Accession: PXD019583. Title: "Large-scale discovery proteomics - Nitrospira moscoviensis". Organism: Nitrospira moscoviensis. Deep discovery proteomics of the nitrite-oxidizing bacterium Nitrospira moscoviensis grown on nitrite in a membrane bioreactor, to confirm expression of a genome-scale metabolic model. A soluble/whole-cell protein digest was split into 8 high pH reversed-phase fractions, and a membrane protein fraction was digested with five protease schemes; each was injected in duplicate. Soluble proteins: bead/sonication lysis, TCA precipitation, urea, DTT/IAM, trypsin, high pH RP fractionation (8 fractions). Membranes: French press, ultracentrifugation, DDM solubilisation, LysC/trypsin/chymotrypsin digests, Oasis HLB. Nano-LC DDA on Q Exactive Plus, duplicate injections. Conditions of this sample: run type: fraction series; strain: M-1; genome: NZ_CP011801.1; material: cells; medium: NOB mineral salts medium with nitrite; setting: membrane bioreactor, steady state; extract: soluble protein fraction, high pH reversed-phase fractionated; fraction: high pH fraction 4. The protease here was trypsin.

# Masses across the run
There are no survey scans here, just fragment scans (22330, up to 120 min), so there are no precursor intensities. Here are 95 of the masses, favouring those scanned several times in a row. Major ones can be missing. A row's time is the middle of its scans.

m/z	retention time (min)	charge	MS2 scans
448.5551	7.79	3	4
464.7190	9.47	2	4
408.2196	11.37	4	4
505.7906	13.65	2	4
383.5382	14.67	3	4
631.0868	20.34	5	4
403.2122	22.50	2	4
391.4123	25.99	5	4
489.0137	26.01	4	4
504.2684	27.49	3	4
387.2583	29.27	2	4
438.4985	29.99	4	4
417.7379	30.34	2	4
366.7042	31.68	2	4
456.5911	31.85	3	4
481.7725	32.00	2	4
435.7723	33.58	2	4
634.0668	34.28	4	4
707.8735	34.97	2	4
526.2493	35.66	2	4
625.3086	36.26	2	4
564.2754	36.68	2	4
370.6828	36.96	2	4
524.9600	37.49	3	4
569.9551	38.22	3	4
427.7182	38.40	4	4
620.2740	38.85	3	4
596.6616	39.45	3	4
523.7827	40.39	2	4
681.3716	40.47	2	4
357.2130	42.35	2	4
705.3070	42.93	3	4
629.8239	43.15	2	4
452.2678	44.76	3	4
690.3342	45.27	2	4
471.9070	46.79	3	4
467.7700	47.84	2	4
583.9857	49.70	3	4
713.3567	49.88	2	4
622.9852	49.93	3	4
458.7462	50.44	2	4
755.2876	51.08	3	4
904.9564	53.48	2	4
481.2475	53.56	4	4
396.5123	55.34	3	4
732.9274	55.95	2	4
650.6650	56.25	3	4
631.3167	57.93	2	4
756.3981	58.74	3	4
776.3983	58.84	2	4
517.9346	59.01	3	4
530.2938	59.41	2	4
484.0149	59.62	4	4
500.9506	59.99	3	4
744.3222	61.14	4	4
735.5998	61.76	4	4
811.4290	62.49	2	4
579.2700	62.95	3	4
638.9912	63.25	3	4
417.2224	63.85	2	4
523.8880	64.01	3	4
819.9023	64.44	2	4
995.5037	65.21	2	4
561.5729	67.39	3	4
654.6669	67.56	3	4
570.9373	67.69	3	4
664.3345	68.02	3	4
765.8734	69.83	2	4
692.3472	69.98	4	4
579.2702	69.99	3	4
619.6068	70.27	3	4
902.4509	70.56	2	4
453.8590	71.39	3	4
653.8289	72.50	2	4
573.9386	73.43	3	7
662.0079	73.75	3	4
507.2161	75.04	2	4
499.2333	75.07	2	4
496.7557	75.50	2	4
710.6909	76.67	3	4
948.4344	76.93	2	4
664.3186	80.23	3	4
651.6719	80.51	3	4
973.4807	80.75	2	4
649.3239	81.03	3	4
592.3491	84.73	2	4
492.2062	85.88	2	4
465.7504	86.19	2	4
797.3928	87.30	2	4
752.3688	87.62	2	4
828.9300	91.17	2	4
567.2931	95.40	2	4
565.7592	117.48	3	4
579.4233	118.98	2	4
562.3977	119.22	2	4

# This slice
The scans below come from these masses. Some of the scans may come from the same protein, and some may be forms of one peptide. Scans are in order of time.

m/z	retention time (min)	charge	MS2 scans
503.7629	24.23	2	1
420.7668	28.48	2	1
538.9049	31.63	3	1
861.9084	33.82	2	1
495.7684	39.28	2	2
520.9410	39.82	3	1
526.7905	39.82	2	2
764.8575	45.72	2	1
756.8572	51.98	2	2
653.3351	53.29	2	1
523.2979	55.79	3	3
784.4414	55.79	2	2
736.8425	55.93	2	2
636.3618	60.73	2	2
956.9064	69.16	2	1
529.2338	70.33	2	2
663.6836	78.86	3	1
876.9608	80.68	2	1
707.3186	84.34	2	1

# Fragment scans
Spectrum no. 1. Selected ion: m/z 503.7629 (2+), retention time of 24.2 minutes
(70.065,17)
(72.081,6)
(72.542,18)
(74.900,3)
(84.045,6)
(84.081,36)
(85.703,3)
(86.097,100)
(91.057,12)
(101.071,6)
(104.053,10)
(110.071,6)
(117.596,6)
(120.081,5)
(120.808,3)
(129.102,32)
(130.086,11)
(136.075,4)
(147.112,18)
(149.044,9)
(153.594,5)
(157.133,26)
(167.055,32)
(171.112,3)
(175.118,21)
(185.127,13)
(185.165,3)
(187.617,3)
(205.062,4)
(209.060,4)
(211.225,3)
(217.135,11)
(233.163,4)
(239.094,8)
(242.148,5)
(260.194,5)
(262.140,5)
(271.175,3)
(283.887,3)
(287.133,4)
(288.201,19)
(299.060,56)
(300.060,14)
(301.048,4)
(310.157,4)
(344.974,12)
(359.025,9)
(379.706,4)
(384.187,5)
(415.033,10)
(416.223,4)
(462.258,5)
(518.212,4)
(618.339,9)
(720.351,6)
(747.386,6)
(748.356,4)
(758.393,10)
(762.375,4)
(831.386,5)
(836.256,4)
Call: LAGM[Oxidation]GVSIDK
P(correct): 99%
Alternatives: nothing close
Source protein: Adenosylhomocysteinase (ahcY, A0A0K2G8F8)
Fragment assignments:
(70.065,17) [none]
(72.081,6) [imm(V)]
(72.542,18) [none]
(74.900,3) [none]
(84.045,6) [none]
(84.081,36) [imm(K-NH3)]
(85.703,3) [none]
(86.097,100) [imm(L/I)]
(91.057,12) [none]
(101.071,6) [none]
(104.053,10) [imm(M)]
(110.071,6) [none]
(117.596,6) [none]
(120.081,5) [none]
(120.808,3) [none]
(129.102,32) [y1-H2O]
(130.086,11) [y1-NH3]
(136.075,4) [none]
(147.112,18) [y1]
(149.044,9) [none]
(153.594,5) [none]
(157.133,26) [a2]
(167.055,32) [none]
(171.112,3) [none]
(175.118,21) [none]
(185.127,13) [b2]
(185.165,3) [none]
(187.617,3) [none]
(205.062,4) [none]
(209.060,4) [none]
(211.225,3) [none]
(217.135,11) [none]
(233.163,4) [none]
(239.094,8) [none]
(242.148,5) [b3]
(260.194,5) [none]
(262.140,5) [y2]
(271.175,3) [none]
(283.887,3) [none]
(287.133,4) [none]
(288.201,19) [none]
(299.060,56) [none]
(300.060,14) [none]
(301.048,4) [none]
(310.157,4) [none]
(344.974,12) [none]
(359.025,9) [none]
(379.706,4) [none]
(384.187,5) [none]
(415.033,10) [none]
(416.223,4) [none]
(462.258,5) [y4]
(518.212,4) [none]
(618.339,9) [y6]
(720.351,6) [none]
(747.386,6) [none]
(748.356,4) [y7-NH3]
(758.393,10) [none]
(762.375,4) [none]
(831.386,5) [none]
(836.256,4) [none]

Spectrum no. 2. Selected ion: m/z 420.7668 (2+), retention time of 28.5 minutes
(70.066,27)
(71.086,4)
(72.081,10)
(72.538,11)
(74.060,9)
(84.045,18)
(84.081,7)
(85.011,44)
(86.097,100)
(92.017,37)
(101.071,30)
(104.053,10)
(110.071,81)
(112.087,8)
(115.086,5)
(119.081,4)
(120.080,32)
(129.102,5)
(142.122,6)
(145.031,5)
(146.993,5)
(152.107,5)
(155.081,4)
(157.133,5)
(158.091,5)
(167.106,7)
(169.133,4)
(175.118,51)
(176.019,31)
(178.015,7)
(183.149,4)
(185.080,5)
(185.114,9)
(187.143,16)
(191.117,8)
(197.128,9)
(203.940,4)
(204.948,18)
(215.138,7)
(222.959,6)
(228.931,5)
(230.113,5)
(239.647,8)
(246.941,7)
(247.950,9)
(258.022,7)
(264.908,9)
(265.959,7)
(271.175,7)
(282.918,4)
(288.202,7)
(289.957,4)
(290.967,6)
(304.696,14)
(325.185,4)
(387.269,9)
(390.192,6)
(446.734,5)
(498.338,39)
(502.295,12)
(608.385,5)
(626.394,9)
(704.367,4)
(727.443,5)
Call: LTQPLIR
P(correct): 50%
Alternatives: LTQPLLR (50%)
The sequence fits with Ile and with Leu.
Source protein: NADH-quinone oxidoreductase (nuoG, A0A0K2G7Z6)
Fragment assignments, assuming the first:
(70.066,27) [imm(P)]
(71.086,4) [none]
(72.081,10) [none]
(72.538,11) [none]
(74.060,9) [imm(T)]
(84.045,18) [imm(Q-NH3)]
(84.081,7) [none]
(85.011,44) [none]
(86.097,100) [imm(L/I)]
(92.017,37) [none]
(101.071,30) [imm(Q)]
(104.053,10) [none]
(110.071,81) [none]
(112.087,8) [imm(R-NH3)]
(115.086,5) [none]
(119.081,4) [none]
(120.080,32) [none]
(129.102,5) [none]
(142.122,6) [none]
(145.031,5) [none]
(146.993,5) [none]
(152.107,5) [none]
(155.081,4) [none]
(157.133,5) [none]
(158.091,5) [y1-NH3]
(167.106,7) [none]
(169.133,4) [none]
(175.118,51) [y1]
(176.019,31) [none]
(178.015,7) [none]
(183.149,4) [none]
(185.080,5) [none]
(185.114,9) [none]
(187.143,16) [a2]
(191.117,8) [none]
(197.128,9) [b2-H2O]
(203.940,4) [none]
(204.948,18) [none]
(215.138,7) [b2]
(222.959,6) [none]
(228.931,5) [none]
(230.113,5) [none]
(239.647,8) [none]
(246.941,7) [none]
(247.950,9) [none]
(258.022,7) [none]
(264.908,9) [none]
(265.959,7) [none]
(271.175,7) [y2-NH3]
(282.918,4) [none]
(288.202,7) [y2]
(289.957,4) [none]
(290.967,6) [none]
(304.696,14) [none]
(325.185,4) [b3-H2O]
(387.269,9) [none]
(390.192,6) [none]
(446.734,5) [none]
(498.338,39) [y4]
(502.295,12) [none]
(608.385,5) [none]
(626.394,9) [y5]
(704.367,4) [none]
(727.443,5) [y6]

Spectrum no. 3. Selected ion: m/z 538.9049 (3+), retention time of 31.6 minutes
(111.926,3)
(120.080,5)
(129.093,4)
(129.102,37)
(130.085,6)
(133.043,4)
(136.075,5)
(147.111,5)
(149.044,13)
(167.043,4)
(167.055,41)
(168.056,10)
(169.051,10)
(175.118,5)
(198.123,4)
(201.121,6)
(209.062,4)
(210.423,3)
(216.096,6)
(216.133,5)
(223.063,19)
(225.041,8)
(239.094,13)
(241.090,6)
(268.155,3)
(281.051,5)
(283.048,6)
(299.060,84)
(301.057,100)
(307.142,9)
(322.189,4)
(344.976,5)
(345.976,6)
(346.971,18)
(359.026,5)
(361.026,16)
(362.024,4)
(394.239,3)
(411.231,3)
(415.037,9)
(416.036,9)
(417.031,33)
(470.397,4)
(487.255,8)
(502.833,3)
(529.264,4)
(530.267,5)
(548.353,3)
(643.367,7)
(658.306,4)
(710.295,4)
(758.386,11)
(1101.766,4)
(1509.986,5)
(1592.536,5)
Call: MREIIDM[Oxidation]AC[Carbamidomethyl]TAC[Carbamidomethyl]K
P(correct): 90%
Alternatives: nothing close
Source protein: Large ribosomal subunit protein bL33 (rpmG, A0A0K2G9K3)
Fragment assignments:
(111.926,3) [none]
(120.080,5) [none]
(129.093,4) [none]
(129.102,37) [y1-H2O]
(130.085,6) [y1-NH3]
(133.043,4) [imm(C(cam))]
(136.075,5) [none]
(147.111,5) [y1]
(149.044,13) [none]
(167.043,4) [none]
(167.055,41) [none]
(168.056,10) [none]
(169.051,10) [none]
(175.118,5) [none]
(198.123,4) [none]
(201.121,6) [none]
(209.062,4) [none]
(210.423,3) [none]
(216.096,6) [none]
(216.133,5) [none]
(223.063,19) [none]
(225.041,8) [none]
(239.094,13) [none]
(241.090,6) [none]
(268.155,3) [none]
(281.051,5) [none]
(283.048,6) [none]
(299.060,84) [none]
(301.057,100) [none]
(307.142,9) [y2]
(322.189,4) [b5^2+]
(344.976,5) [none]
(345.976,6) [none]
(346.971,18) [none]
(359.026,5) [none]
(361.026,16) [none]
(362.024,4) [none]
(394.239,3) [none]
(411.231,3) [none]
(415.037,9) [none]
(416.036,9) [none]
(417.031,33) [none]
(470.397,4) [none]
(487.255,8) [none]
(502.833,3) [none]
(529.264,4) [none]
(530.267,5) [b4]
(548.353,3) [none]
(643.367,7) [b5]
(658.306,4) [none]
(710.295,4) [y6]
(758.386,11) [b6]
(1101.766,4) [none]
(1509.986,5) [none]
(1592.536,5) [none]

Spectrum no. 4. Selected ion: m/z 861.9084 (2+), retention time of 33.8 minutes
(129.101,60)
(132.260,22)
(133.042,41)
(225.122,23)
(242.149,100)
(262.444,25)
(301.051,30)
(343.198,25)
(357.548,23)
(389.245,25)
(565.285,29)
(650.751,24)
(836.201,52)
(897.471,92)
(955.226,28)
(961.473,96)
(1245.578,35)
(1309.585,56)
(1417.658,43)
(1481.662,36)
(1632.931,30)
Call: LQTAC[Carbamidomethyl]STPVAEGM[Oxidation]SVR
P(correct): 90%
Alternatives: nothing close
Source protein: NADH-quinone oxidoreductase (nuoG, A0A0K2G7Z6)
Fragment assignments:
(129.101,60) [none]
(132.260,22) [none]
(133.042,41) [imm(C(cam))]
(225.122,23) [b2-NH3]
(242.149,100) [b2]
(262.444,25) [none]
(301.051,30) [none]
(343.198,25) [b3]
(357.548,23) [none]
(389.245,25) [none]
(565.285,29) [y5]
(650.751,24) [none]
(836.201,52) [none]
(897.471,92) [y9-CH4SO]
(955.226,28) [none]
(961.473,96) [y9]
(1245.578,35) [y12-CH4SO]
(1309.585,56) [y12]
(1417.658,43) [none]
(1481.662,36) [y14]
(1632.931,30) [none]

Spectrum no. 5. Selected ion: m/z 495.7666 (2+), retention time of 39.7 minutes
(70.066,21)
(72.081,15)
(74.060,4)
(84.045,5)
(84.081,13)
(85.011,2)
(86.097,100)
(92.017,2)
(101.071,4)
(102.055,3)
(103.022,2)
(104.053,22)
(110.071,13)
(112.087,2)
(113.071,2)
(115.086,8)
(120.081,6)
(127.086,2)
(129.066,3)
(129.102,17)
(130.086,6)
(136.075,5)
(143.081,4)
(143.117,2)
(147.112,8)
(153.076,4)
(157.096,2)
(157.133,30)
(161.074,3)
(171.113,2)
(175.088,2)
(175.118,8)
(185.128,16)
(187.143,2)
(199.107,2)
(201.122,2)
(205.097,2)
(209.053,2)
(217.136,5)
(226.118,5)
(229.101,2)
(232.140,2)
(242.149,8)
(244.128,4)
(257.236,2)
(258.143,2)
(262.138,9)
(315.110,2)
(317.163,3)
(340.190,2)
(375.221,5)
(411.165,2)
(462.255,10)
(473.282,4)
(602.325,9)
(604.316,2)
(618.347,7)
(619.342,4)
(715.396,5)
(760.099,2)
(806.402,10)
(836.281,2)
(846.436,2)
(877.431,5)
Against scan 1, the neutral mass is about 15.99 Da lighter. The peaks in common include that scan's b2, b3, y1, y2, y4 and y6.
Call: LAGMGVSIDK
P(correct): 99%
Alternatives: nothing close
Source protein: Adenosylhomocysteinase (ahcY, A0A0K2G8F8)
Fragment assignments:
(70.066,21) [none]
(72.081,15) [imm(V)]
(74.060,4) [none]
(84.045,5) [none]
(84.081,13) [imm(K-NH3)]
(85.011,2) [none]
(86.097,100) [imm(L/I)]
(92.017,2) [none]
(101.071,4) [int. AG-CO]
(102.055,3) [none]
(103.022,2) [none]
(104.053,22) [imm(M)]
(110.071,13) [none]
(112.087,2) [none]
(113.071,2) [none]
(115.086,8) [none]
(120.081,6) [none]
(127.086,2) [none]
(129.066,3) [int. AG]
(129.102,17) [y1-H2O]
(130.086,6) [y1-NH3]
(136.075,5) [none]
(143.081,4) [none]
(143.117,2) [none]
(147.112,8) [y1]
(153.076,4) [none]
(157.096,2) [int. GV]
(157.133,30) [a2]
(161.074,3) [none]
(171.113,2) [none]
(175.088,2) [none]
(175.118,8) [none]
(185.128,16) [b2]
(187.143,2) [none]
(199.107,2) [none]
(201.122,2) [int. SI]
(205.097,2) [none]
(209.053,2) [none]
(217.136,5) [none]
(226.118,5) [none]
(229.101,2) [none]
(232.140,2) [none]
(242.149,8) [b3]
(244.128,4) [y2-H2O]
(257.236,2) [none]
(258.143,2) [none]
(262.138,9) [y2]
(315.110,2) [none]
(317.163,3) [none]
(340.190,2) [none]
(375.221,5) [y3]
(411.165,2) [none]
(462.255,10) [y4]
(473.282,4) [none]
(602.325,9) [none]
(604.316,2) [none]
(618.347,7) [y6]
(619.342,4) [none]
(715.396,5) [none]
(760.099,2) [none]
(806.402,10) [y8]
(836.281,2) [none]
(846.436,2) [none]
(877.431,5) [y9]

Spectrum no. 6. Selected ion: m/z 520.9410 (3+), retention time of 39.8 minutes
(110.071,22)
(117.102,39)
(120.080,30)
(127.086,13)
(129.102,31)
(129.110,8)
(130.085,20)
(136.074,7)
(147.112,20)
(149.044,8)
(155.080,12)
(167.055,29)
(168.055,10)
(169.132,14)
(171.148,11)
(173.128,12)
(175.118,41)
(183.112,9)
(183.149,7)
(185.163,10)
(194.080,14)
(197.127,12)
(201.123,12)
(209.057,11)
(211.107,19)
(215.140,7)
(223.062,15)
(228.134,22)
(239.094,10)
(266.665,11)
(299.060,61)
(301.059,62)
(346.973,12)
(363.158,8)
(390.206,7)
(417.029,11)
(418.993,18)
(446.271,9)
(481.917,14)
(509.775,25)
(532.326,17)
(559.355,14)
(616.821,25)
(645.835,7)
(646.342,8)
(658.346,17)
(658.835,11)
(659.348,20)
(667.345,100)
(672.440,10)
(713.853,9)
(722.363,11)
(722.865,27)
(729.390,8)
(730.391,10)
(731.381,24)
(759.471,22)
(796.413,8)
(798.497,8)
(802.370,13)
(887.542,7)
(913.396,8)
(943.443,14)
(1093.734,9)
Call: VQTVDRESNPLFR
P(correct): 99%
Alternatives: nothing close
Source protein: Carbamoyltransferase (NITMOv2_3683, A0A0K2GGI8)
Fragment assignments:
(110.071,22) [none]
(117.102,39) [none]
(120.080,30) [imm(F)]
(127.086,13) [none]
(129.102,31) [none]
(129.110,8) [none]
(130.085,20) [none]
(136.074,7) [none]
(147.112,20) [none]
(149.044,8) [none]
(155.080,12) [none]
(167.055,29) [none]
(168.055,10) [none]
(169.132,14) [none]
(171.148,11) [none]
(173.128,12) [none]
(175.118,41) [y1]
(183.112,9) [none]
(183.149,7) [none]
(185.163,10) [none]
(194.080,14) [none]
(197.127,12) [none]
(201.123,12) [none]
(209.057,11) [none]
(211.107,19) [b2-NH3]
(215.140,7) [none]
(223.062,15) [none]
(228.134,22) [b2]
(239.094,10) [none]
(266.665,11) [y4^2+]
(299.060,61) [none]
(301.059,62) [none]
(346.973,12) [none]
(363.158,8) [none]
(390.206,7) [none]
(417.029,11) [none]
(418.993,18) [none]
(446.271,9) [none]
(481.917,14) [none]
(509.775,25) [y8^2+]
(532.326,17) [y4]
(559.355,14) [none]
(616.821,25) [y10^2+]
(645.835,7) [none]
(646.342,8) [none]
(658.346,17) [y11-H2O^2+]
(658.835,11) [y11-NH3^2+]
(659.348,20) [none]
(667.345,100) [y11^2+]
(672.440,10) [none]
(713.853,9) [none]
(722.363,11) [y12-H2O^2+]
(722.865,27) [y12-NH3^2+]
(729.390,8) [none]
(730.391,10) [none]
(731.381,24) [y12^2+]
(759.471,22) [none]
(796.413,8) [none]
(798.497,8) [none]
(802.370,13) [none]
(887.542,7) [none]
(913.396,8) [none]
(943.443,14) [none]
(1093.734,9) [none]

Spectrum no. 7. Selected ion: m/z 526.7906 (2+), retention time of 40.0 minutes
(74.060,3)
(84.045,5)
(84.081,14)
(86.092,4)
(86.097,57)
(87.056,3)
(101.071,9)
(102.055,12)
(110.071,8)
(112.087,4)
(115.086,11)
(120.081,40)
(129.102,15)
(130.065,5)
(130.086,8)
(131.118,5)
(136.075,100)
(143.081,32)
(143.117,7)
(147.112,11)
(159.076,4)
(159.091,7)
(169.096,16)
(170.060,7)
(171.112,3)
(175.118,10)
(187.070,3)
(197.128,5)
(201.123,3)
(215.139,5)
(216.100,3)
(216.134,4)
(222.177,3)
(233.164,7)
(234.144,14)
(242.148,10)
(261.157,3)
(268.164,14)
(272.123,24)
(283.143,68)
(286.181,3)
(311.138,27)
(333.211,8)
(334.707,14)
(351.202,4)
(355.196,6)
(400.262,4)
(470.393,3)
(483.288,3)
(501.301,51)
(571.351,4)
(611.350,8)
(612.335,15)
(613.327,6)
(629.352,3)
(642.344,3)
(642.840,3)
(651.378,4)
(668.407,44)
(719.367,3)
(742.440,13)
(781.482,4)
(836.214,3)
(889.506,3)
Call: YFIQPAVSK
P(correct): 99%
Alternatives: nothing close
Source protein: Uncharacterized protein (NITMOv2_1321, A0A0K2GA47)
Fragment assignments:
(74.060,3) [none]
(84.045,5) [imm(Q-NH3)]
(84.081,14) [imm(K-NH3)]
(86.092,4) [none]
(86.097,57) [imm(L/I)]
(87.056,3) [none]
(101.071,9) [imm(Q)]
(102.055,12) [none]
(110.071,8) [none]
(112.087,4) [none]
(115.086,11) [none]
(120.081,40) [imm(F)]
(129.102,15) [y1-H2O]
(130.065,5) [none]
(130.086,8) [y1-NH3]
(131.118,5) [none]
(136.075,100) [imm(Y)]
(143.081,32) [none]
(143.117,7) [int. AV-CO]
(147.112,11) [y1]
(159.076,4) [none]
(159.091,7) [none]
(169.096,16) [int. PA]
(170.060,7) [none]
(171.112,3) [int. AV]
(175.118,10) [none]
(187.070,3) [none]
(197.128,5) [none]
(201.123,3) [none]
(215.139,5) [none]
(216.100,3) [none]
(216.134,4) [y2-H2O]
(222.177,3) [none]
(233.164,7) [int. FI-CO]
(234.144,14) [y2]
(242.148,10) [y5-H2O^2+]
(261.157,3) [int. FI]
(268.164,14) [int. PAV]
(272.123,24) [none]
(283.143,68) [a2]
(286.181,3) [none]
(311.138,27) [b2]
(333.211,8) [y3]
(334.707,14) [none]
(351.202,4) [none]
(355.196,6) [int. PAVS]
(400.262,4) [none]
(470.393,3) [none]
(483.288,3) [y5-H2O]
(501.301,51) [y5]
(571.351,4) [none]
(611.350,8) [y6-H2O]
(612.335,15) [y6-NH3]
(613.327,6) [none]
(629.352,3) [y6]
(642.344,3) [none]
(642.840,3) [none]
(651.378,4) [none]
(668.407,44) [none]
(719.367,3) [none]
(742.440,13) [y7]
(781.482,4) [none]
(836.214,3) [none]
(889.506,3) [y8]

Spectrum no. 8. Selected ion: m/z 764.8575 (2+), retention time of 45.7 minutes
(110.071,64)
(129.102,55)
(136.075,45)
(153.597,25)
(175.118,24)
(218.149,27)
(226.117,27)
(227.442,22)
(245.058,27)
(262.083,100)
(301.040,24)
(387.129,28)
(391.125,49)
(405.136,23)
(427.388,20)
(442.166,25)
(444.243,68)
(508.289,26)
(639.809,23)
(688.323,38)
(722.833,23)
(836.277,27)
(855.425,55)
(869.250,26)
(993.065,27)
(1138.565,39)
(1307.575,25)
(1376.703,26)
Call: M[Oxidation]NEPVSPQWPEAK
P(correct): 90%
Alternatives: nothing close
Source protein: Uncharacterized protein (NITMOv2_1321, A0A0K2GA47)
Fragment assignments:
(110.071,64) [none]
(129.102,55) [y1-H2O]
(136.075,45) [none]
(153.597,25) [none]
(175.118,24) [none]
(218.149,27) [y2]
(226.117,27) [none]
(227.442,22) [none]
(245.058,27) [b2-NH3]
(262.083,100) [b2]
(301.040,24) [none]
(387.129,28) [none]
(391.125,49) [b3]
(405.136,23) [none]
(427.388,20) [none]
(442.166,25) [none]
(444.243,68) [y4]
(508.289,26) [none]
(639.809,23) [none]
(688.323,38) [none]
(722.833,23) [none]
(836.277,27) [none]
(855.425,55) [y7]
(869.250,26) [none]
(993.065,27) [none]
(1138.565,39) [y10]
(1307.575,25) [none]
(1376.703,26) [none]

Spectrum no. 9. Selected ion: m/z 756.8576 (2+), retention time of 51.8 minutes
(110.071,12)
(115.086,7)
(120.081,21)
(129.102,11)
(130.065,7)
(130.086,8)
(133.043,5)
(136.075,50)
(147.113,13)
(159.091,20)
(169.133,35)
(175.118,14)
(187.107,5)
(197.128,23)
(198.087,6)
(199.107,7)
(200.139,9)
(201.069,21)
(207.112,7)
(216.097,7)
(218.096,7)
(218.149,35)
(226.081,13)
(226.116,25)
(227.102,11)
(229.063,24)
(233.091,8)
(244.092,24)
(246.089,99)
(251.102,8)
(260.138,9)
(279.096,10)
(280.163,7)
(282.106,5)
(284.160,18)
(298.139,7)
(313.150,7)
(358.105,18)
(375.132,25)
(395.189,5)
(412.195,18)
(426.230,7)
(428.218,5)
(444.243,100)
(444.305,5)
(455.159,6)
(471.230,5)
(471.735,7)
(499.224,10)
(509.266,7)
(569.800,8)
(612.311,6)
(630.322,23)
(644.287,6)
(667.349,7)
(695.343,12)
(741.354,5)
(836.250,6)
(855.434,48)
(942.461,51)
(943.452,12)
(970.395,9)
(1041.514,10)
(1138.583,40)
Compared with scan 8, the neutral mass is about 16.00 Da lighter. Recurring here: that scan's y2, y4, y7 and y10. Shifted by that mass: that scan's b2 to 246.09, b3 to 375.13.
Call: MNEPVSPQWPEAK
P(correct): 99%
Alternatives: nothing close
Source protein: Uncharacterized protein (NITMOv2_1321, A0A0K2GA47)
Fragment assignments:
(110.071,12) [none]
(115.086,7) [none]
(120.081,21) [none]
(129.102,11) [y1-H2O]
(130.065,7) [none]
(130.086,8) [y1-NH3]
(133.043,5) [none]
(136.075,50) [none]
(147.113,13) [y1]
(159.091,20) [imm(W)]
(169.133,35) [int. PV-CO]
(175.118,14) [none]
(187.107,5) [int. VS]
(197.128,23) [int. PV]
(198.087,6) [none]
(199.107,7) [int. EP-CO]
(200.139,9) [y2-H2O]
(201.069,21) [none]
(207.112,7) [none]
(216.097,7) [int. NE-CO]
(218.096,7) [a2]
(218.149,35) [y2]
(226.081,13) [int. NE-H2O]
(226.116,25) [int. PQ]
(227.102,11) [int. EP]
(229.063,24) [b2-NH3]
(233.091,8) [none]
(244.092,24) [int. NE]
(246.089,99) [b2]
(251.102,8) [none]
(260.138,9) [none]
(279.096,10) [none]
(280.163,7) [none]
(282.106,5) [none]
(284.160,18) [int. PVS]
(298.139,7) [int. PEA]
(313.150,7) [int. SPQ]
(358.105,18) [b3-NH3]
(375.132,25) [b3]
(395.189,5) [none]
(412.195,18) [int. PQW]
(426.230,7) [y4-H2O]
(428.218,5) [y7^2+]
(444.243,100) [y4]
(444.305,5) [none]
(455.159,6) [b4-NH3]
(471.230,5) [none]
(471.735,7) [y8^2+]
(499.224,10) [int. SPQW]
(509.266,7) [int. PVSPQ]
(569.800,8) [y10^2+]
(612.311,6) [y5-H2O]
(630.322,23) [y5]
(644.287,6) [none]
(667.349,7) [none]
(695.343,12) [int. PVSPQW]
(741.354,5) [y6-NH3]
(836.250,6) [none]
(855.434,48) [y7]
(942.461,51) [y8]
(943.452,12) [none]
(970.395,9) [none]
(1041.514,10) [none]
(1138.583,40) [y10]

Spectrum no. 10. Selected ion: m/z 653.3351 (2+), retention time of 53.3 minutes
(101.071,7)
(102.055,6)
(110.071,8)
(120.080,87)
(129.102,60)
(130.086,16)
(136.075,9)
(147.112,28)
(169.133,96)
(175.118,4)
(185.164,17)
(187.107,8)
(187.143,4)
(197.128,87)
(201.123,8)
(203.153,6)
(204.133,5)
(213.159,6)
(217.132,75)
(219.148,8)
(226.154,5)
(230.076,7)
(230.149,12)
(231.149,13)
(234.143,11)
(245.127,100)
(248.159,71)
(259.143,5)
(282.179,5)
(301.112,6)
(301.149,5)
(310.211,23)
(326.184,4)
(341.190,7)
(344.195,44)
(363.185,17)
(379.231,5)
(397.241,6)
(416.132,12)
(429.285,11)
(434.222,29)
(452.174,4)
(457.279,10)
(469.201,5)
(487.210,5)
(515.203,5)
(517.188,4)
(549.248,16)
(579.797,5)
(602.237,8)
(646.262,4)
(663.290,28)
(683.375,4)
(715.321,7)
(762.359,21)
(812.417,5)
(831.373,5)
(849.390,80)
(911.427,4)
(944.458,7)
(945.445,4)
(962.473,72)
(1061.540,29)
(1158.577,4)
Call: FPVISVNDADTK
P(correct): 99%
Alternatives: nothing close
Source protein: Adenosylhomocysteinase (ahcY, A0A0K2G8F8)
Fragment assignments:
(101.071,7) [none]
(102.055,6) [none]
(110.071,8) [none]
(120.080,87) [imm(F)]
(129.102,60) [y1-H2O]
(130.086,16) [y1-NH3]
(136.075,9) [none]
(147.112,28) [y1]
(169.133,96) [int. PV-CO]
(175.118,4) [none]
(185.164,17) [int. VI-CO]
(187.107,8) [int. SV]
(187.143,4) [none]
(197.128,87) [int. PV]
(201.123,8) [int. IS]
(203.153,6) [none]
(204.133,5) [none]
(213.159,6) [int. VI]
(217.132,75) [a2]
(219.148,8) [none]
(226.154,5) [none]
(230.076,7) [int. ND]
(230.149,12) [y2-H2O]
(231.149,13) [none]
(234.143,11) [none]
(245.127,100) [b2]
(248.159,71) [y2]
(259.143,5) [none]
(282.179,5) [none]
(301.112,6) [int. NDA]
(301.149,5) [int. SVN]
(310.211,23) [int. PVI]
(326.184,4) [b3-H2O]
(341.190,7) [none]
(344.195,44) [b3]
(363.185,17) [y3]
(379.231,5) [none]
(397.241,6) [int. PVIS]
(416.132,12) [none]
(429.285,11) [a4]
(434.222,29) [y4]
(452.174,4) [none]
(457.279,10) [b4]
(469.201,5) [none]
(487.210,5) [none]
(515.203,5) [none]
(517.188,4) [none]
(549.248,16) [y5]
(579.797,5) [y11^2+]
(602.237,8) [none]
(646.262,4) [y6-NH3]
(663.290,28) [y6]
(683.375,4) [none]
(715.321,7) [none]
(762.359,21) [y7]
(812.417,5) [none]
(831.373,5) [y8-H2O]
(849.390,80) [y8]
(911.427,4) [none]
(944.458,7) [y9-H2O]
(945.445,4) [y9-NH3]
(962.473,72) [y9]
(1061.540,29) [y10]
(1158.577,4) [none]

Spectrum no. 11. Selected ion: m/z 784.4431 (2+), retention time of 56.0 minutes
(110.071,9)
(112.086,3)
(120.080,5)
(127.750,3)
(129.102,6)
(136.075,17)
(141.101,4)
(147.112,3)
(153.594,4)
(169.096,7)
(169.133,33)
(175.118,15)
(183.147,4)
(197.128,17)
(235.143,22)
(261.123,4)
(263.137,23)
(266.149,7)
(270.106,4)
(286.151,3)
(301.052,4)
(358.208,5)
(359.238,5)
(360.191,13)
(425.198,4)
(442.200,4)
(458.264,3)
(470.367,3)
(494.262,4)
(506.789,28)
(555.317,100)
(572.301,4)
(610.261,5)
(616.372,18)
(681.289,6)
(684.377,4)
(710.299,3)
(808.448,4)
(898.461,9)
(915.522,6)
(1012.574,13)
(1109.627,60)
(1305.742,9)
Call: VYPVPPAIDKEIAR
P(correct): 99%
Alternatives: nothing close
Source protein: Adenosylhomocysteinase (ahcY, A0A0K2G8F8)
Fragment assignments:
(110.071,9) [none]
(112.086,3) [imm(R-NH3)]
(120.080,5) [none]
(127.750,3) [none]
(129.102,6) [none]
(136.075,17) [imm(Y)]
(141.101,4) [int. PA-CO]
(147.112,3) [none]
(153.594,4) [none]
(169.096,7) [int. PA]
(169.133,33) [int. PV-CO]
(175.118,15) [y1]
(183.147,4) [none]
(197.128,17) [int. PV]
(235.143,22) [a2]
(261.123,4) [int. YP]
(263.137,23) [b2]
(266.149,7) [int. PPA]
(270.106,4) [none]
(286.151,3) [none]
(301.052,4) [none]
(358.208,5) [none]
(359.238,5) [y3]
(360.191,13) [b3]
(425.198,4) [none]
(442.200,4) [none]
(458.264,3) [y8^2+]
(470.367,3) [none]
(494.262,4) [int. PPAID]
(506.789,28) [y9^2+]
(555.317,100) [y10^2+]
(572.301,4) [none]
(610.261,5) [none]
(616.372,18) [y5]
(681.289,6) [none]
(684.377,4) [none]
(710.299,3) [none]
(808.448,4) [none]
(898.461,9) [none]
(915.522,6) [y8]
(1012.574,13) [y9]
(1109.627,60) [y10]
(1305.742,9) [y12]

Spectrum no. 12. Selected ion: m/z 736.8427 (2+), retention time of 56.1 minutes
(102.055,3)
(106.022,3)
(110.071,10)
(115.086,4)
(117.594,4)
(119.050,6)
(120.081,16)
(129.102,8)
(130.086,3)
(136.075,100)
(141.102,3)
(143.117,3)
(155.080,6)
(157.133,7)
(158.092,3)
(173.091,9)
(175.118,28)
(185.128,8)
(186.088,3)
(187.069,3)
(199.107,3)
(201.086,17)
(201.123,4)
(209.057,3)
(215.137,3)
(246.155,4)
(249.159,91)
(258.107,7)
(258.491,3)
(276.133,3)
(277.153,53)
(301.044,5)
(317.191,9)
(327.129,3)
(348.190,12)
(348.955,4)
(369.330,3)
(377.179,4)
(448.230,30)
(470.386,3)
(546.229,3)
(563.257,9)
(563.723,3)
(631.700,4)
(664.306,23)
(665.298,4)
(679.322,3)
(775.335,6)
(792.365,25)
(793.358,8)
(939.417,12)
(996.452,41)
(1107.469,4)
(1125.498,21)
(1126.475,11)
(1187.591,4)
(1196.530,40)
Call: YLAEGFQTDMAAR
P(correct): 99%
Alternatives: nothing close
Source protein: NADH-quinone oxidoreductase (nuoG, A0A0K2G7Z6)
Fragment assignments:
(102.055,3) [imm(E)]
(106.022,3) [none]
(110.071,10) [none]
(115.086,4) [none]
(117.594,4) [none]
(119.050,6) [none]
(120.081,16) [imm(F)]
(129.102,8) [none]
(130.086,3) [none]
(136.075,100) [imm(Y)]
(141.102,3) [none]
(143.117,3) [none]
(155.080,6) [none]
(157.133,7) [int. LA-CO]
(158.092,3) [y1-NH3]
(173.091,9) [int. AE-CO]
(175.118,28) [y1]
(185.128,8) [int. LA]
(186.088,3) [none]
(187.069,3) [int. EG]
(199.107,3) [none]
(201.086,17) [int. AE]
(201.123,4) [none]
(209.057,3) [none]
(215.137,3) [none]
(246.155,4) [y2]
(249.159,91) [a2]
(258.107,7) [int. AEG]
(258.491,3) [none]
(276.133,3) [int. FQ]
(277.153,53) [b2]
(301.044,5) [none]
(317.191,9) [y3]
(327.129,3) [none]
(348.190,12) [b3]
(348.955,4) [none]
(369.330,3) [none]
(377.179,4) [int. FQT]
(448.230,30) [y4]
(470.386,3) [none]
(546.229,3) [y5-NH3]
(563.257,9) [y5]
(563.723,3) [none]
(631.700,4) [none]
(664.306,23) [y6]
(665.298,4) [none]
(679.322,3) [none]
(775.335,6) [y7-NH3]
(792.365,25) [y7]
(793.358,8) [none]
(939.417,12) [none]
(996.452,41) [y9]
(1107.469,4) [none]
(1125.498,21) [y10]
(1126.475,11) [none]
(1187.591,4) [none]
(1196.530,40) [y11]

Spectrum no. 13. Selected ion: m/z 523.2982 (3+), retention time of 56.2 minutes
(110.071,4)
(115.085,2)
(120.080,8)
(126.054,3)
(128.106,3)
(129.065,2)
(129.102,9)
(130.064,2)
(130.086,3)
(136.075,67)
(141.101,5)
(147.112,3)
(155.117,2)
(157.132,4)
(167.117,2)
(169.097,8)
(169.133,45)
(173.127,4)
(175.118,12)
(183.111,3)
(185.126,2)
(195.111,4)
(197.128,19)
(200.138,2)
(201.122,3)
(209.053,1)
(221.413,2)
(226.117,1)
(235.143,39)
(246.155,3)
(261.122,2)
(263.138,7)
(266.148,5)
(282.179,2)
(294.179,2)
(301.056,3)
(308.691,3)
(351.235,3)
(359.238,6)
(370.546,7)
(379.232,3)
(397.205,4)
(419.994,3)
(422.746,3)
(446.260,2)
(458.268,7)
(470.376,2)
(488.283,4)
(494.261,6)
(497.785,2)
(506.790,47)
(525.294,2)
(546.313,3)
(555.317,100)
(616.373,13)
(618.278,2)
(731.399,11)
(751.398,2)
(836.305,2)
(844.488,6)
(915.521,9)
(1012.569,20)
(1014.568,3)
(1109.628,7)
Same neutral mass as scan 11, at another charge and at about the same time. Recurring here: scan 11's y3, y5, y8, y8^2+, y9, y9^2+, y10 and y10^2+.
Call: VYPVPPAIDKEIAR
P(correct): 99%
Alternatives: nothing close
Source protein: Adenosylhomocysteinase (ahcY, A0A0K2G8F8)
Fragment assignments:
(110.071,4) [none]
(115.085,2) [none]
(120.080,8) [none]
(126.054,3) [none]
(128.106,3) [none]
(129.065,2) [none]
(129.102,9) [none]
(130.064,2) [none]
(130.086,3) [none]
(136.075,67) [imm(Y)]
(141.101,5) [int. PA-CO]
(147.112,3) [none]
(155.117,2) [none]
(157.132,4) [int. AI-CO]
(167.117,2) [int. PP-CO]
(169.097,8) [int. PA]
(169.133,45) [int. PV-CO]
(173.127,4) [none]
(175.118,12) [y1]
(183.111,3) [none]
(185.126,2) [int. AI]
(195.111,4) [int. PP]
(197.128,19) [int. PV]
(200.138,2) [none]
(201.122,3) [none]
(209.053,1) [none]
(221.413,2) [none]
(226.117,1) [none]
(235.143,39) [a2]
(246.155,3) [y2]
(261.122,2) [int. YP]
(263.138,7) [b2]
(266.148,5) [int. PPA]
(282.179,2) [int. PAI]
(294.179,2) [int. PVP]
(301.056,3) [none]
(308.691,3) [y5^2+]
(351.235,3) [none]
(359.238,6) [y3]
(370.546,7) [none]
(379.232,3) [int. PPAI]
(397.205,4) [int. PAID]
(419.994,3) [none]
(422.746,3) [y7^2+]
(446.260,2) [none]
(458.268,7) [y8^2+]
(470.376,2) [none]
(488.283,4) [y4]
(494.261,6) [int. PPAID]
(497.785,2) [y9-H2O^2+]
(506.790,47) [y9^2+]
(525.294,2) [none]
(546.313,3) [y10-H2O^2+]
(555.317,100) [y10^2+]
(616.373,13) [y5]
(618.278,2) [none]
(731.399,11) [y6]
(751.398,2) [none]
(836.305,2) [none]
(844.488,6) [y7]
(915.521,9) [y8]
(1012.569,20) [y9]
(1014.568,3) [none]
(1109.628,7) [y10]

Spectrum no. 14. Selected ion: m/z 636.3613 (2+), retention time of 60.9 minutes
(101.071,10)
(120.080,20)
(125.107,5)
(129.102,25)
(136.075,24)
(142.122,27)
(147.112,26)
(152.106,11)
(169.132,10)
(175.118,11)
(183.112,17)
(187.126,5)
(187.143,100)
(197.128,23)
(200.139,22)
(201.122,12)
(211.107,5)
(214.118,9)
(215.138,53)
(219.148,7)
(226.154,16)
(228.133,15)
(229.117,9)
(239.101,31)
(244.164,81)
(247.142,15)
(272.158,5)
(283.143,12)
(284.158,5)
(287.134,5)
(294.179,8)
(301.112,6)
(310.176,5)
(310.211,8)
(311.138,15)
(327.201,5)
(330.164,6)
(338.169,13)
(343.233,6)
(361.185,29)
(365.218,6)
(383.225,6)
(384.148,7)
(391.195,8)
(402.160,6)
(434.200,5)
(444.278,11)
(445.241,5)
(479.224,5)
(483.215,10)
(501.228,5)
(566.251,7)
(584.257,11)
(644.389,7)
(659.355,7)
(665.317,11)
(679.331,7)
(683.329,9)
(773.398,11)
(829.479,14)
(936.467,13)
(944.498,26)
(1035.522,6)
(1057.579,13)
Call: LTIDGQTVTVPK
P(correct): 99%
Alternatives: nothing close
Source protein: NADH-quinone oxidoreductase (nuoG, A0A0K2G7Z6)
Fragment assignments:
(101.071,10) [imm(Q)]
(120.080,20) [none]
(125.107,5) [none]
(129.102,25) [y1-H2O]
(136.075,24) [none]
(142.122,27) [none]
(147.112,26) [y1]
(152.106,11) [none]
(169.132,10) [none]
(175.118,11) [none]
(183.112,17) [none]
(187.126,5) [none]
(187.143,100) [a2]
(197.128,23) [b2-H2O]
(200.139,22) [none]
(201.122,12) [none]
(211.107,5) [none]
(214.118,9) [none]
(215.138,53) [b2]
(219.148,7) [none]
(226.154,16) [y2-H2O]
(228.133,15) [none]
(229.117,9) [none]
(239.101,31) [none]
(244.164,81) [y2]
(247.142,15) [none]
(272.158,5) [none]
(283.143,12) [none]
(284.158,5) [none]
(287.134,5) [int. GQT]
(294.179,8) [none]
(301.112,6) [int. DGQ]
(310.176,5) [none]
(310.211,8) [b3-H2O]
(311.138,15) [none]
(327.201,5) [none]
(330.164,6) [int. TID]
(338.169,13) [none]
(343.233,6) [y3]
(361.185,29) [none]
(365.218,6) [none]
(383.225,6) [none]
(384.148,7) [none]
(391.195,8) [none]
(402.160,6) [int. DGQT]
(434.200,5) [none]
(444.278,11) [y4]
(445.241,5) [none]
(479.224,5) [none]
(483.215,10) [none]
(501.228,5) [none]
(566.251,7) [none]
(584.257,11) [none]
(644.389,7) [y6]
(659.355,7) [none]
(665.317,11) [none]
(679.331,7) [none]
(683.329,9) [none]
(773.398,11) [none]
(829.479,14) [y8]
(936.467,13) [none]
(944.498,26) [y9]
(1035.522,6) [none]
(1057.579,13) [y10]

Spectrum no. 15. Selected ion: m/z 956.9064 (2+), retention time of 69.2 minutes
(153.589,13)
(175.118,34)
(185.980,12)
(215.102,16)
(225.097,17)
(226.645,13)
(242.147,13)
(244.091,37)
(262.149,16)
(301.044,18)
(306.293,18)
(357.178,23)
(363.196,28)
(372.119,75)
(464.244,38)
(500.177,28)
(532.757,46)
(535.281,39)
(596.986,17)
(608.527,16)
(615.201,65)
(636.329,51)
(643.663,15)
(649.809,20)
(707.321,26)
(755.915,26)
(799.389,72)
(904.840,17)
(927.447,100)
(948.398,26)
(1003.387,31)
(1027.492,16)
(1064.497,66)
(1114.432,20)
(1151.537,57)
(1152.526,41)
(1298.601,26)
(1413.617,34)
Call: C[Pyro-carbamidomethyl]DLQDFSHQYTATTSR
P(correct): 70%
Alternatives: something unlisted (30%)
Source protein: NADH-quinone oxidoreductase (nuoG, A0A0K2G7Z6), if the peptide is right
Fragment assignments:
(153.589,13) [none]
(175.118,34) [y1]
(185.980,12) [none]
(215.102,16) [none]
(225.097,17) [int. SH]
(226.645,13) [none]
(242.147,13) [int. LQ]
(244.091,37) [int. QD]
(262.149,16) [y2]
(301.044,18) [none]
(306.293,18) [none]
(357.178,23) [none]
(363.196,28) [y3]
(372.119,75) [b3]
(464.244,38) [y4]
(500.177,28) [b4]
(532.757,46) [y9^2+]
(535.281,39) [y5]
(596.986,17) [none]
(608.527,16) [none]
(615.201,65) [b5]
(636.329,51) [y6]
(643.663,15) [none]
(649.809,20) [y11^2+]
(707.321,26) [y12^2+]
(755.915,26) [none]
(799.389,72) [y7]
(904.840,17) [none]
(927.447,100) [y8]
(948.398,26) [prec-NH3^2+]
(1003.387,31) [none]
(1027.492,16) [none]
(1064.497,66) [y9]
(1114.432,20) [b9]
(1151.537,57) [y10]
(1152.526,41) [none]
(1298.601,26) [y11]
(1413.617,34) [y12]

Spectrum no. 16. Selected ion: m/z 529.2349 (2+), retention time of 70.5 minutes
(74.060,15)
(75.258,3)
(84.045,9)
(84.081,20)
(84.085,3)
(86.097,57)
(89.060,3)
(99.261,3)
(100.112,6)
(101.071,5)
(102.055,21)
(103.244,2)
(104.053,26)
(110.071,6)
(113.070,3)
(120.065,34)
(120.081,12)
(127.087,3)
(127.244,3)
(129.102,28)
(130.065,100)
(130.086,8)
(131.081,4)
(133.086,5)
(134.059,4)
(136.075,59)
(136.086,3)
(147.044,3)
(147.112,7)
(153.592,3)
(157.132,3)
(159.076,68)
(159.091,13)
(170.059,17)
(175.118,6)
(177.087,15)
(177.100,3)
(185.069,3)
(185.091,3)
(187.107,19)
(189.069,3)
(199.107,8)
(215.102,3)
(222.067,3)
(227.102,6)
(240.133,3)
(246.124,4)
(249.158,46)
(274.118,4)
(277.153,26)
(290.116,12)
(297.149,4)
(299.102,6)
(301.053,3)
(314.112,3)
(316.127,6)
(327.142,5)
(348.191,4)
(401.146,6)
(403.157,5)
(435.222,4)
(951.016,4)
Call: YLASWEMGT
P(correct): 99%
Alternatives: nothing close
Source protein: Adenosylhomocysteinase (ahcY, A0A0K2G8F8)
Fragment assignments:
(74.060,15) [imm(T)]
(75.258,3) [none]
(84.045,9) [imm(E-H2O)]
(84.081,20) [none]
(84.085,3) [none]
(86.097,57) [imm(L/I)]
(89.060,3) [none]
(99.261,3) [none]
(100.112,6) [none]
(101.071,5) [none]
(102.055,21) [y1-H2O]
(103.244,2) [none]
(104.053,26) [imm(M)]
(110.071,6) [none]
(113.070,3) [none]
(120.065,34) [y1]
(120.081,12) [none]
(127.087,3) [none]
(127.244,3) [none]
(129.102,28) [none]
(130.065,100) [none]
(130.086,8) [none]
(131.081,4) [none]
(133.086,5) [none]
(134.059,4) [none]
(136.075,59) [imm(Y)]
(136.086,3) [none]
(147.044,3) [none]
(147.112,7) [none]
(153.592,3) [none]
(157.132,3) [none]
(159.076,68) [y2-H2O]
(159.091,13) [imm(W)]
(170.059,17) [none]
(175.118,6) [none]
(177.087,15) [y2]
(177.100,3) [none]
(185.069,3) [none]
(185.091,3) [none]
(187.107,19) [none]
(189.069,3) [int. MG]
(199.107,8) [none]
(215.102,3) [none]
(222.067,3) [none]
(227.102,6) [none]
(240.133,3) [none]
(246.124,4) [int. SW-CO]
(249.158,46) [a2]
(274.118,4) [int. SW]
(277.153,26) [b2]
(290.116,12) [y3-H2O]
(297.149,4) [none]
(299.102,6) [none]
(301.053,3) [none]
(314.112,3) [none]
(316.127,6) [int. WE]
(327.142,5) [none]
(348.191,4) [b3]
(401.146,6) [none]
(403.157,5) [int. SWE]
(435.222,4) [b4]
(951.016,4) [none]

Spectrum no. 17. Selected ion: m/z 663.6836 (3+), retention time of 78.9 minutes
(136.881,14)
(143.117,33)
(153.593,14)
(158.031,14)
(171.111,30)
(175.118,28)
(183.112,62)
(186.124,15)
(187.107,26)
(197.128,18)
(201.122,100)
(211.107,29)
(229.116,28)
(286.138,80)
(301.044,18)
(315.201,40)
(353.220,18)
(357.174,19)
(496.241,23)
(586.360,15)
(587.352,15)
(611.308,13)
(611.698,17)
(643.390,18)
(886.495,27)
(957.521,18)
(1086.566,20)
Call: EVGLDVAAFEAGLESGKPAK picked at isotope +1
P(correct): 90%
Alternatives: nothing close
Source protein: Putative Disulfide oxidoreductase dsbA (NITMOv2_0557, A0A0K2G7R3)
Fragment assignments:
(136.881,14) [none]
(143.117,33) [int. GL-CO]
(153.593,14) [none]
(158.031,14) [none]
(171.111,30) [int. GL]
(175.118,28) [none]
(183.112,62) [none]
(186.124,15) [int. GK]
(187.107,26) [none]
(197.128,18) [none]
(201.122,100) [a2]
(211.107,29) [b2-H2O]
(229.116,28) [b2]
(286.138,80) [b3]
(301.044,18) [none]
(315.201,40) [y3]
(353.220,18) [none]
(357.174,19) [int. DVAA]
(496.241,23) [b5-H2O]
(586.360,15) [none]
(587.352,15) [y6]
(611.308,13) [none]
(611.698,17) [none]
(643.390,18) [none]
(886.495,27) [y9]
(957.521,18) [y10]
(1086.566,20) [y11]

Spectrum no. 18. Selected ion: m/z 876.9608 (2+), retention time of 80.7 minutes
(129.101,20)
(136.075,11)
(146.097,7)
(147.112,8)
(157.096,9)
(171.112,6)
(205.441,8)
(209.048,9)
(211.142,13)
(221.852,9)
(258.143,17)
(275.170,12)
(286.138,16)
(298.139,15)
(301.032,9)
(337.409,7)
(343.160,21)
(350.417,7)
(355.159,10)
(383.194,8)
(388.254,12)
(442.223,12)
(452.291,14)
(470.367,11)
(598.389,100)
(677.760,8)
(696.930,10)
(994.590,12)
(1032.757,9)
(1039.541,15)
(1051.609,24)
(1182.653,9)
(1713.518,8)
Call: GDLGVEMGPEAVPLLQK
P(correct): 99%
Alternatives: nothing close
Source protein: Pyruvate kinase (pyk, A0A0K2GJ54)
Fragment assignments:
(129.101,20) [y1-H2O]
(136.075,11) [none]
(146.097,7) [none]
(147.112,8) [y1]
(157.096,9) [int. GV]
(171.112,6) [int. LG]
(205.441,8) [none]
(209.048,9) [none]
(211.142,13) [int. PL]
(221.852,9) [none]
(258.143,17) [a3]
(275.170,12) [y2]
(286.138,16) [b3]
(298.139,15) [int. PEA]
(301.032,9) [none]
(337.409,7) [none]
(343.160,21) [b4]
(350.417,7) [none]
(355.159,10) [int. GPEA]
(383.194,8) [none]
(388.254,12) [y3]
(442.223,12) [b5]
(452.291,14) [none]
(470.367,11) [none]
(598.389,100) [y5]
(677.760,8) [none]
(696.930,10) [none]
(994.590,12) [y9]
(1032.757,9) [none]
(1039.541,15) [none]
(1051.609,24) [y10]
(1182.653,9) [y11]
(1713.518,8) [none]

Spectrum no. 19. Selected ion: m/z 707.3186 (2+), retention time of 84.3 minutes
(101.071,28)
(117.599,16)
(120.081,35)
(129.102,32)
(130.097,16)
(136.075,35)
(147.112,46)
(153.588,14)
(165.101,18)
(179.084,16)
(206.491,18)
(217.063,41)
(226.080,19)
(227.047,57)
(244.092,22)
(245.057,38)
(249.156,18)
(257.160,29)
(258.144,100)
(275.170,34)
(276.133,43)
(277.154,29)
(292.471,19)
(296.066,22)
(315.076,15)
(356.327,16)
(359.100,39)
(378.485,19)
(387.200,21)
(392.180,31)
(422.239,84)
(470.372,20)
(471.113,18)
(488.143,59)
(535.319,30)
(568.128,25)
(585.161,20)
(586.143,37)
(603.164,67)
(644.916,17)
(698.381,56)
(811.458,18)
Call: C[Pyro-carbamidomethyl]TNEDLYLFQK
P(correct): 75%
Alternatives: something unlisted (25%)
Source protein: NADH-quinone oxidoreductase (nuoG, A0A0K2G7Z6), if the peptide is right
Fragment assignments:
(101.071,28) [imm(Q)]
(117.599,16) [none]
(120.081,35) [imm(F)]
(129.102,32) [y1-H2O]
(130.097,16) [none]
(136.075,35) [imm(Y)]
(147.112,46) [y1]
(153.588,14) [none]
(165.101,18) [none]
(179.084,16) [none]
(206.491,18) [none]
(217.063,41) [a2]
(226.080,19) [int. NE-H2O]
(227.047,57) [b2-H2O]
(244.092,22) [int. NE]
(245.057,38) [b2]
(249.156,18) [int. LY-CO]
(257.160,29) [y2-H2O]
(258.144,100) [y2-NH3]
(275.170,34) [y2]
(276.133,43) [int. FQ]
(277.154,29) [int. LY]
(292.471,19) [none]
(296.066,22) [none]
(315.076,15) [none]
(356.327,16) [none]
(359.100,39) [b3]
(378.485,19) [none]
(387.200,21) [none]
(392.180,31) [int. DLY]
(422.239,84) [y3]
(470.372,20) [none]
(471.113,18) [b4-NH3]
(488.143,59) [b4]
(535.319,30) [y4]
(568.128,25) [none]
(585.161,20) [b5-H2O]
(586.143,37) [b5-NH3]
(603.164,67) [b5]
(644.916,17) [none]
(698.381,56) [y5]
(811.458,18) [y6]

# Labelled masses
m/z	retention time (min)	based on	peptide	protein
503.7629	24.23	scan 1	LAGM[Oxidation]GVSIDK	ahcY
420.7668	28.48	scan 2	LTQPLIR (I or L uncertain)	nuoG
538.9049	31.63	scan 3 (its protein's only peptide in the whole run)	MREIIDM[Oxidation]AC[Carbamidomethyl]TAC[Carbamidomethyl]K	rpmG (rests on one peptide)
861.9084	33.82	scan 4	LQTAC[Carbamidomethyl]STPVAEGM[Oxidation]SVR	nuoG
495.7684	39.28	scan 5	LAGMGVSIDK	ahcY
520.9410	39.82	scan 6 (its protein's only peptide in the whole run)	VQTVDRESNPLFR	Carbamoyltransferase (A0A0K2GGI8) (rests on one peptide)
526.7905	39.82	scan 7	YFIQPAVSK	Uncharacterized protein (A0A0K2GA47)
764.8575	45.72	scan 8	M[Oxidation]NEPVSPQWPEAK	Uncharacterized protein (A0A0K2GA47)
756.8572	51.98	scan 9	MNEPVSPQWPEAK	Uncharacterized protein (A0A0K2GA47)
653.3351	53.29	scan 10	FPVISVNDADTK	ahcY
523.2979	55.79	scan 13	VYPVPPAIDKEIAR	ahcY
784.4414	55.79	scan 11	VYPVPPAIDKEIAR	ahcY
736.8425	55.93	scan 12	YLAEGFQTDMAAR	nuoG
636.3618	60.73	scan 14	LTIDGQTVTVPK	nuoG
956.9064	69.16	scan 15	C[Pyro-carbamidomethyl]DLQDFSHQYTATTSR (uncertain)	nuoG, if the peptide is right
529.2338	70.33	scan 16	YLASWEMGT	ahcY
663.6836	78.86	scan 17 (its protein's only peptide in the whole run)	EVGLDVAAFEAGLESGKPAK picked at isotope +1	Putative Disulfide oxidoreductase dsbA (A0A0K2G7R3) (rests on one peptide)
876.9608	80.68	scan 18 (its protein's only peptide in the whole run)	GDLGVEMGPEAVPLLQK	pyk (rests on one peptide)
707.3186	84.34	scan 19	C[Pyro-carbamidomethyl]TNEDLYLFQK (uncertain)	nuoG, if the peptide is right

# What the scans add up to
- Scans 1, 5, 10, 11, 13 and 16: 4 peptides of Adenosylhomocysteinase (ahcY, A0A0K2G8F8). These scans cover residues 169-180, 377-390, 393-402 and 410-418 of its 418 residues.
- Scans 2, 4, 12 and 14: 4 peptides of NADH-quinone oxidoreductase (nuoG, A0A0K2G7Z6). These scans cover residues 9-20, 63-78, 278-284 and 751-763 of its 887 residues. Scans 15 and 19 may belong here too.
- Scans 7, 8 and 9: 2 peptides of Uncharacterized protein (NITMOv2_1321, A0A0K2GA47). These scans cover residues 1-13 and 85-93 of its 147 residues.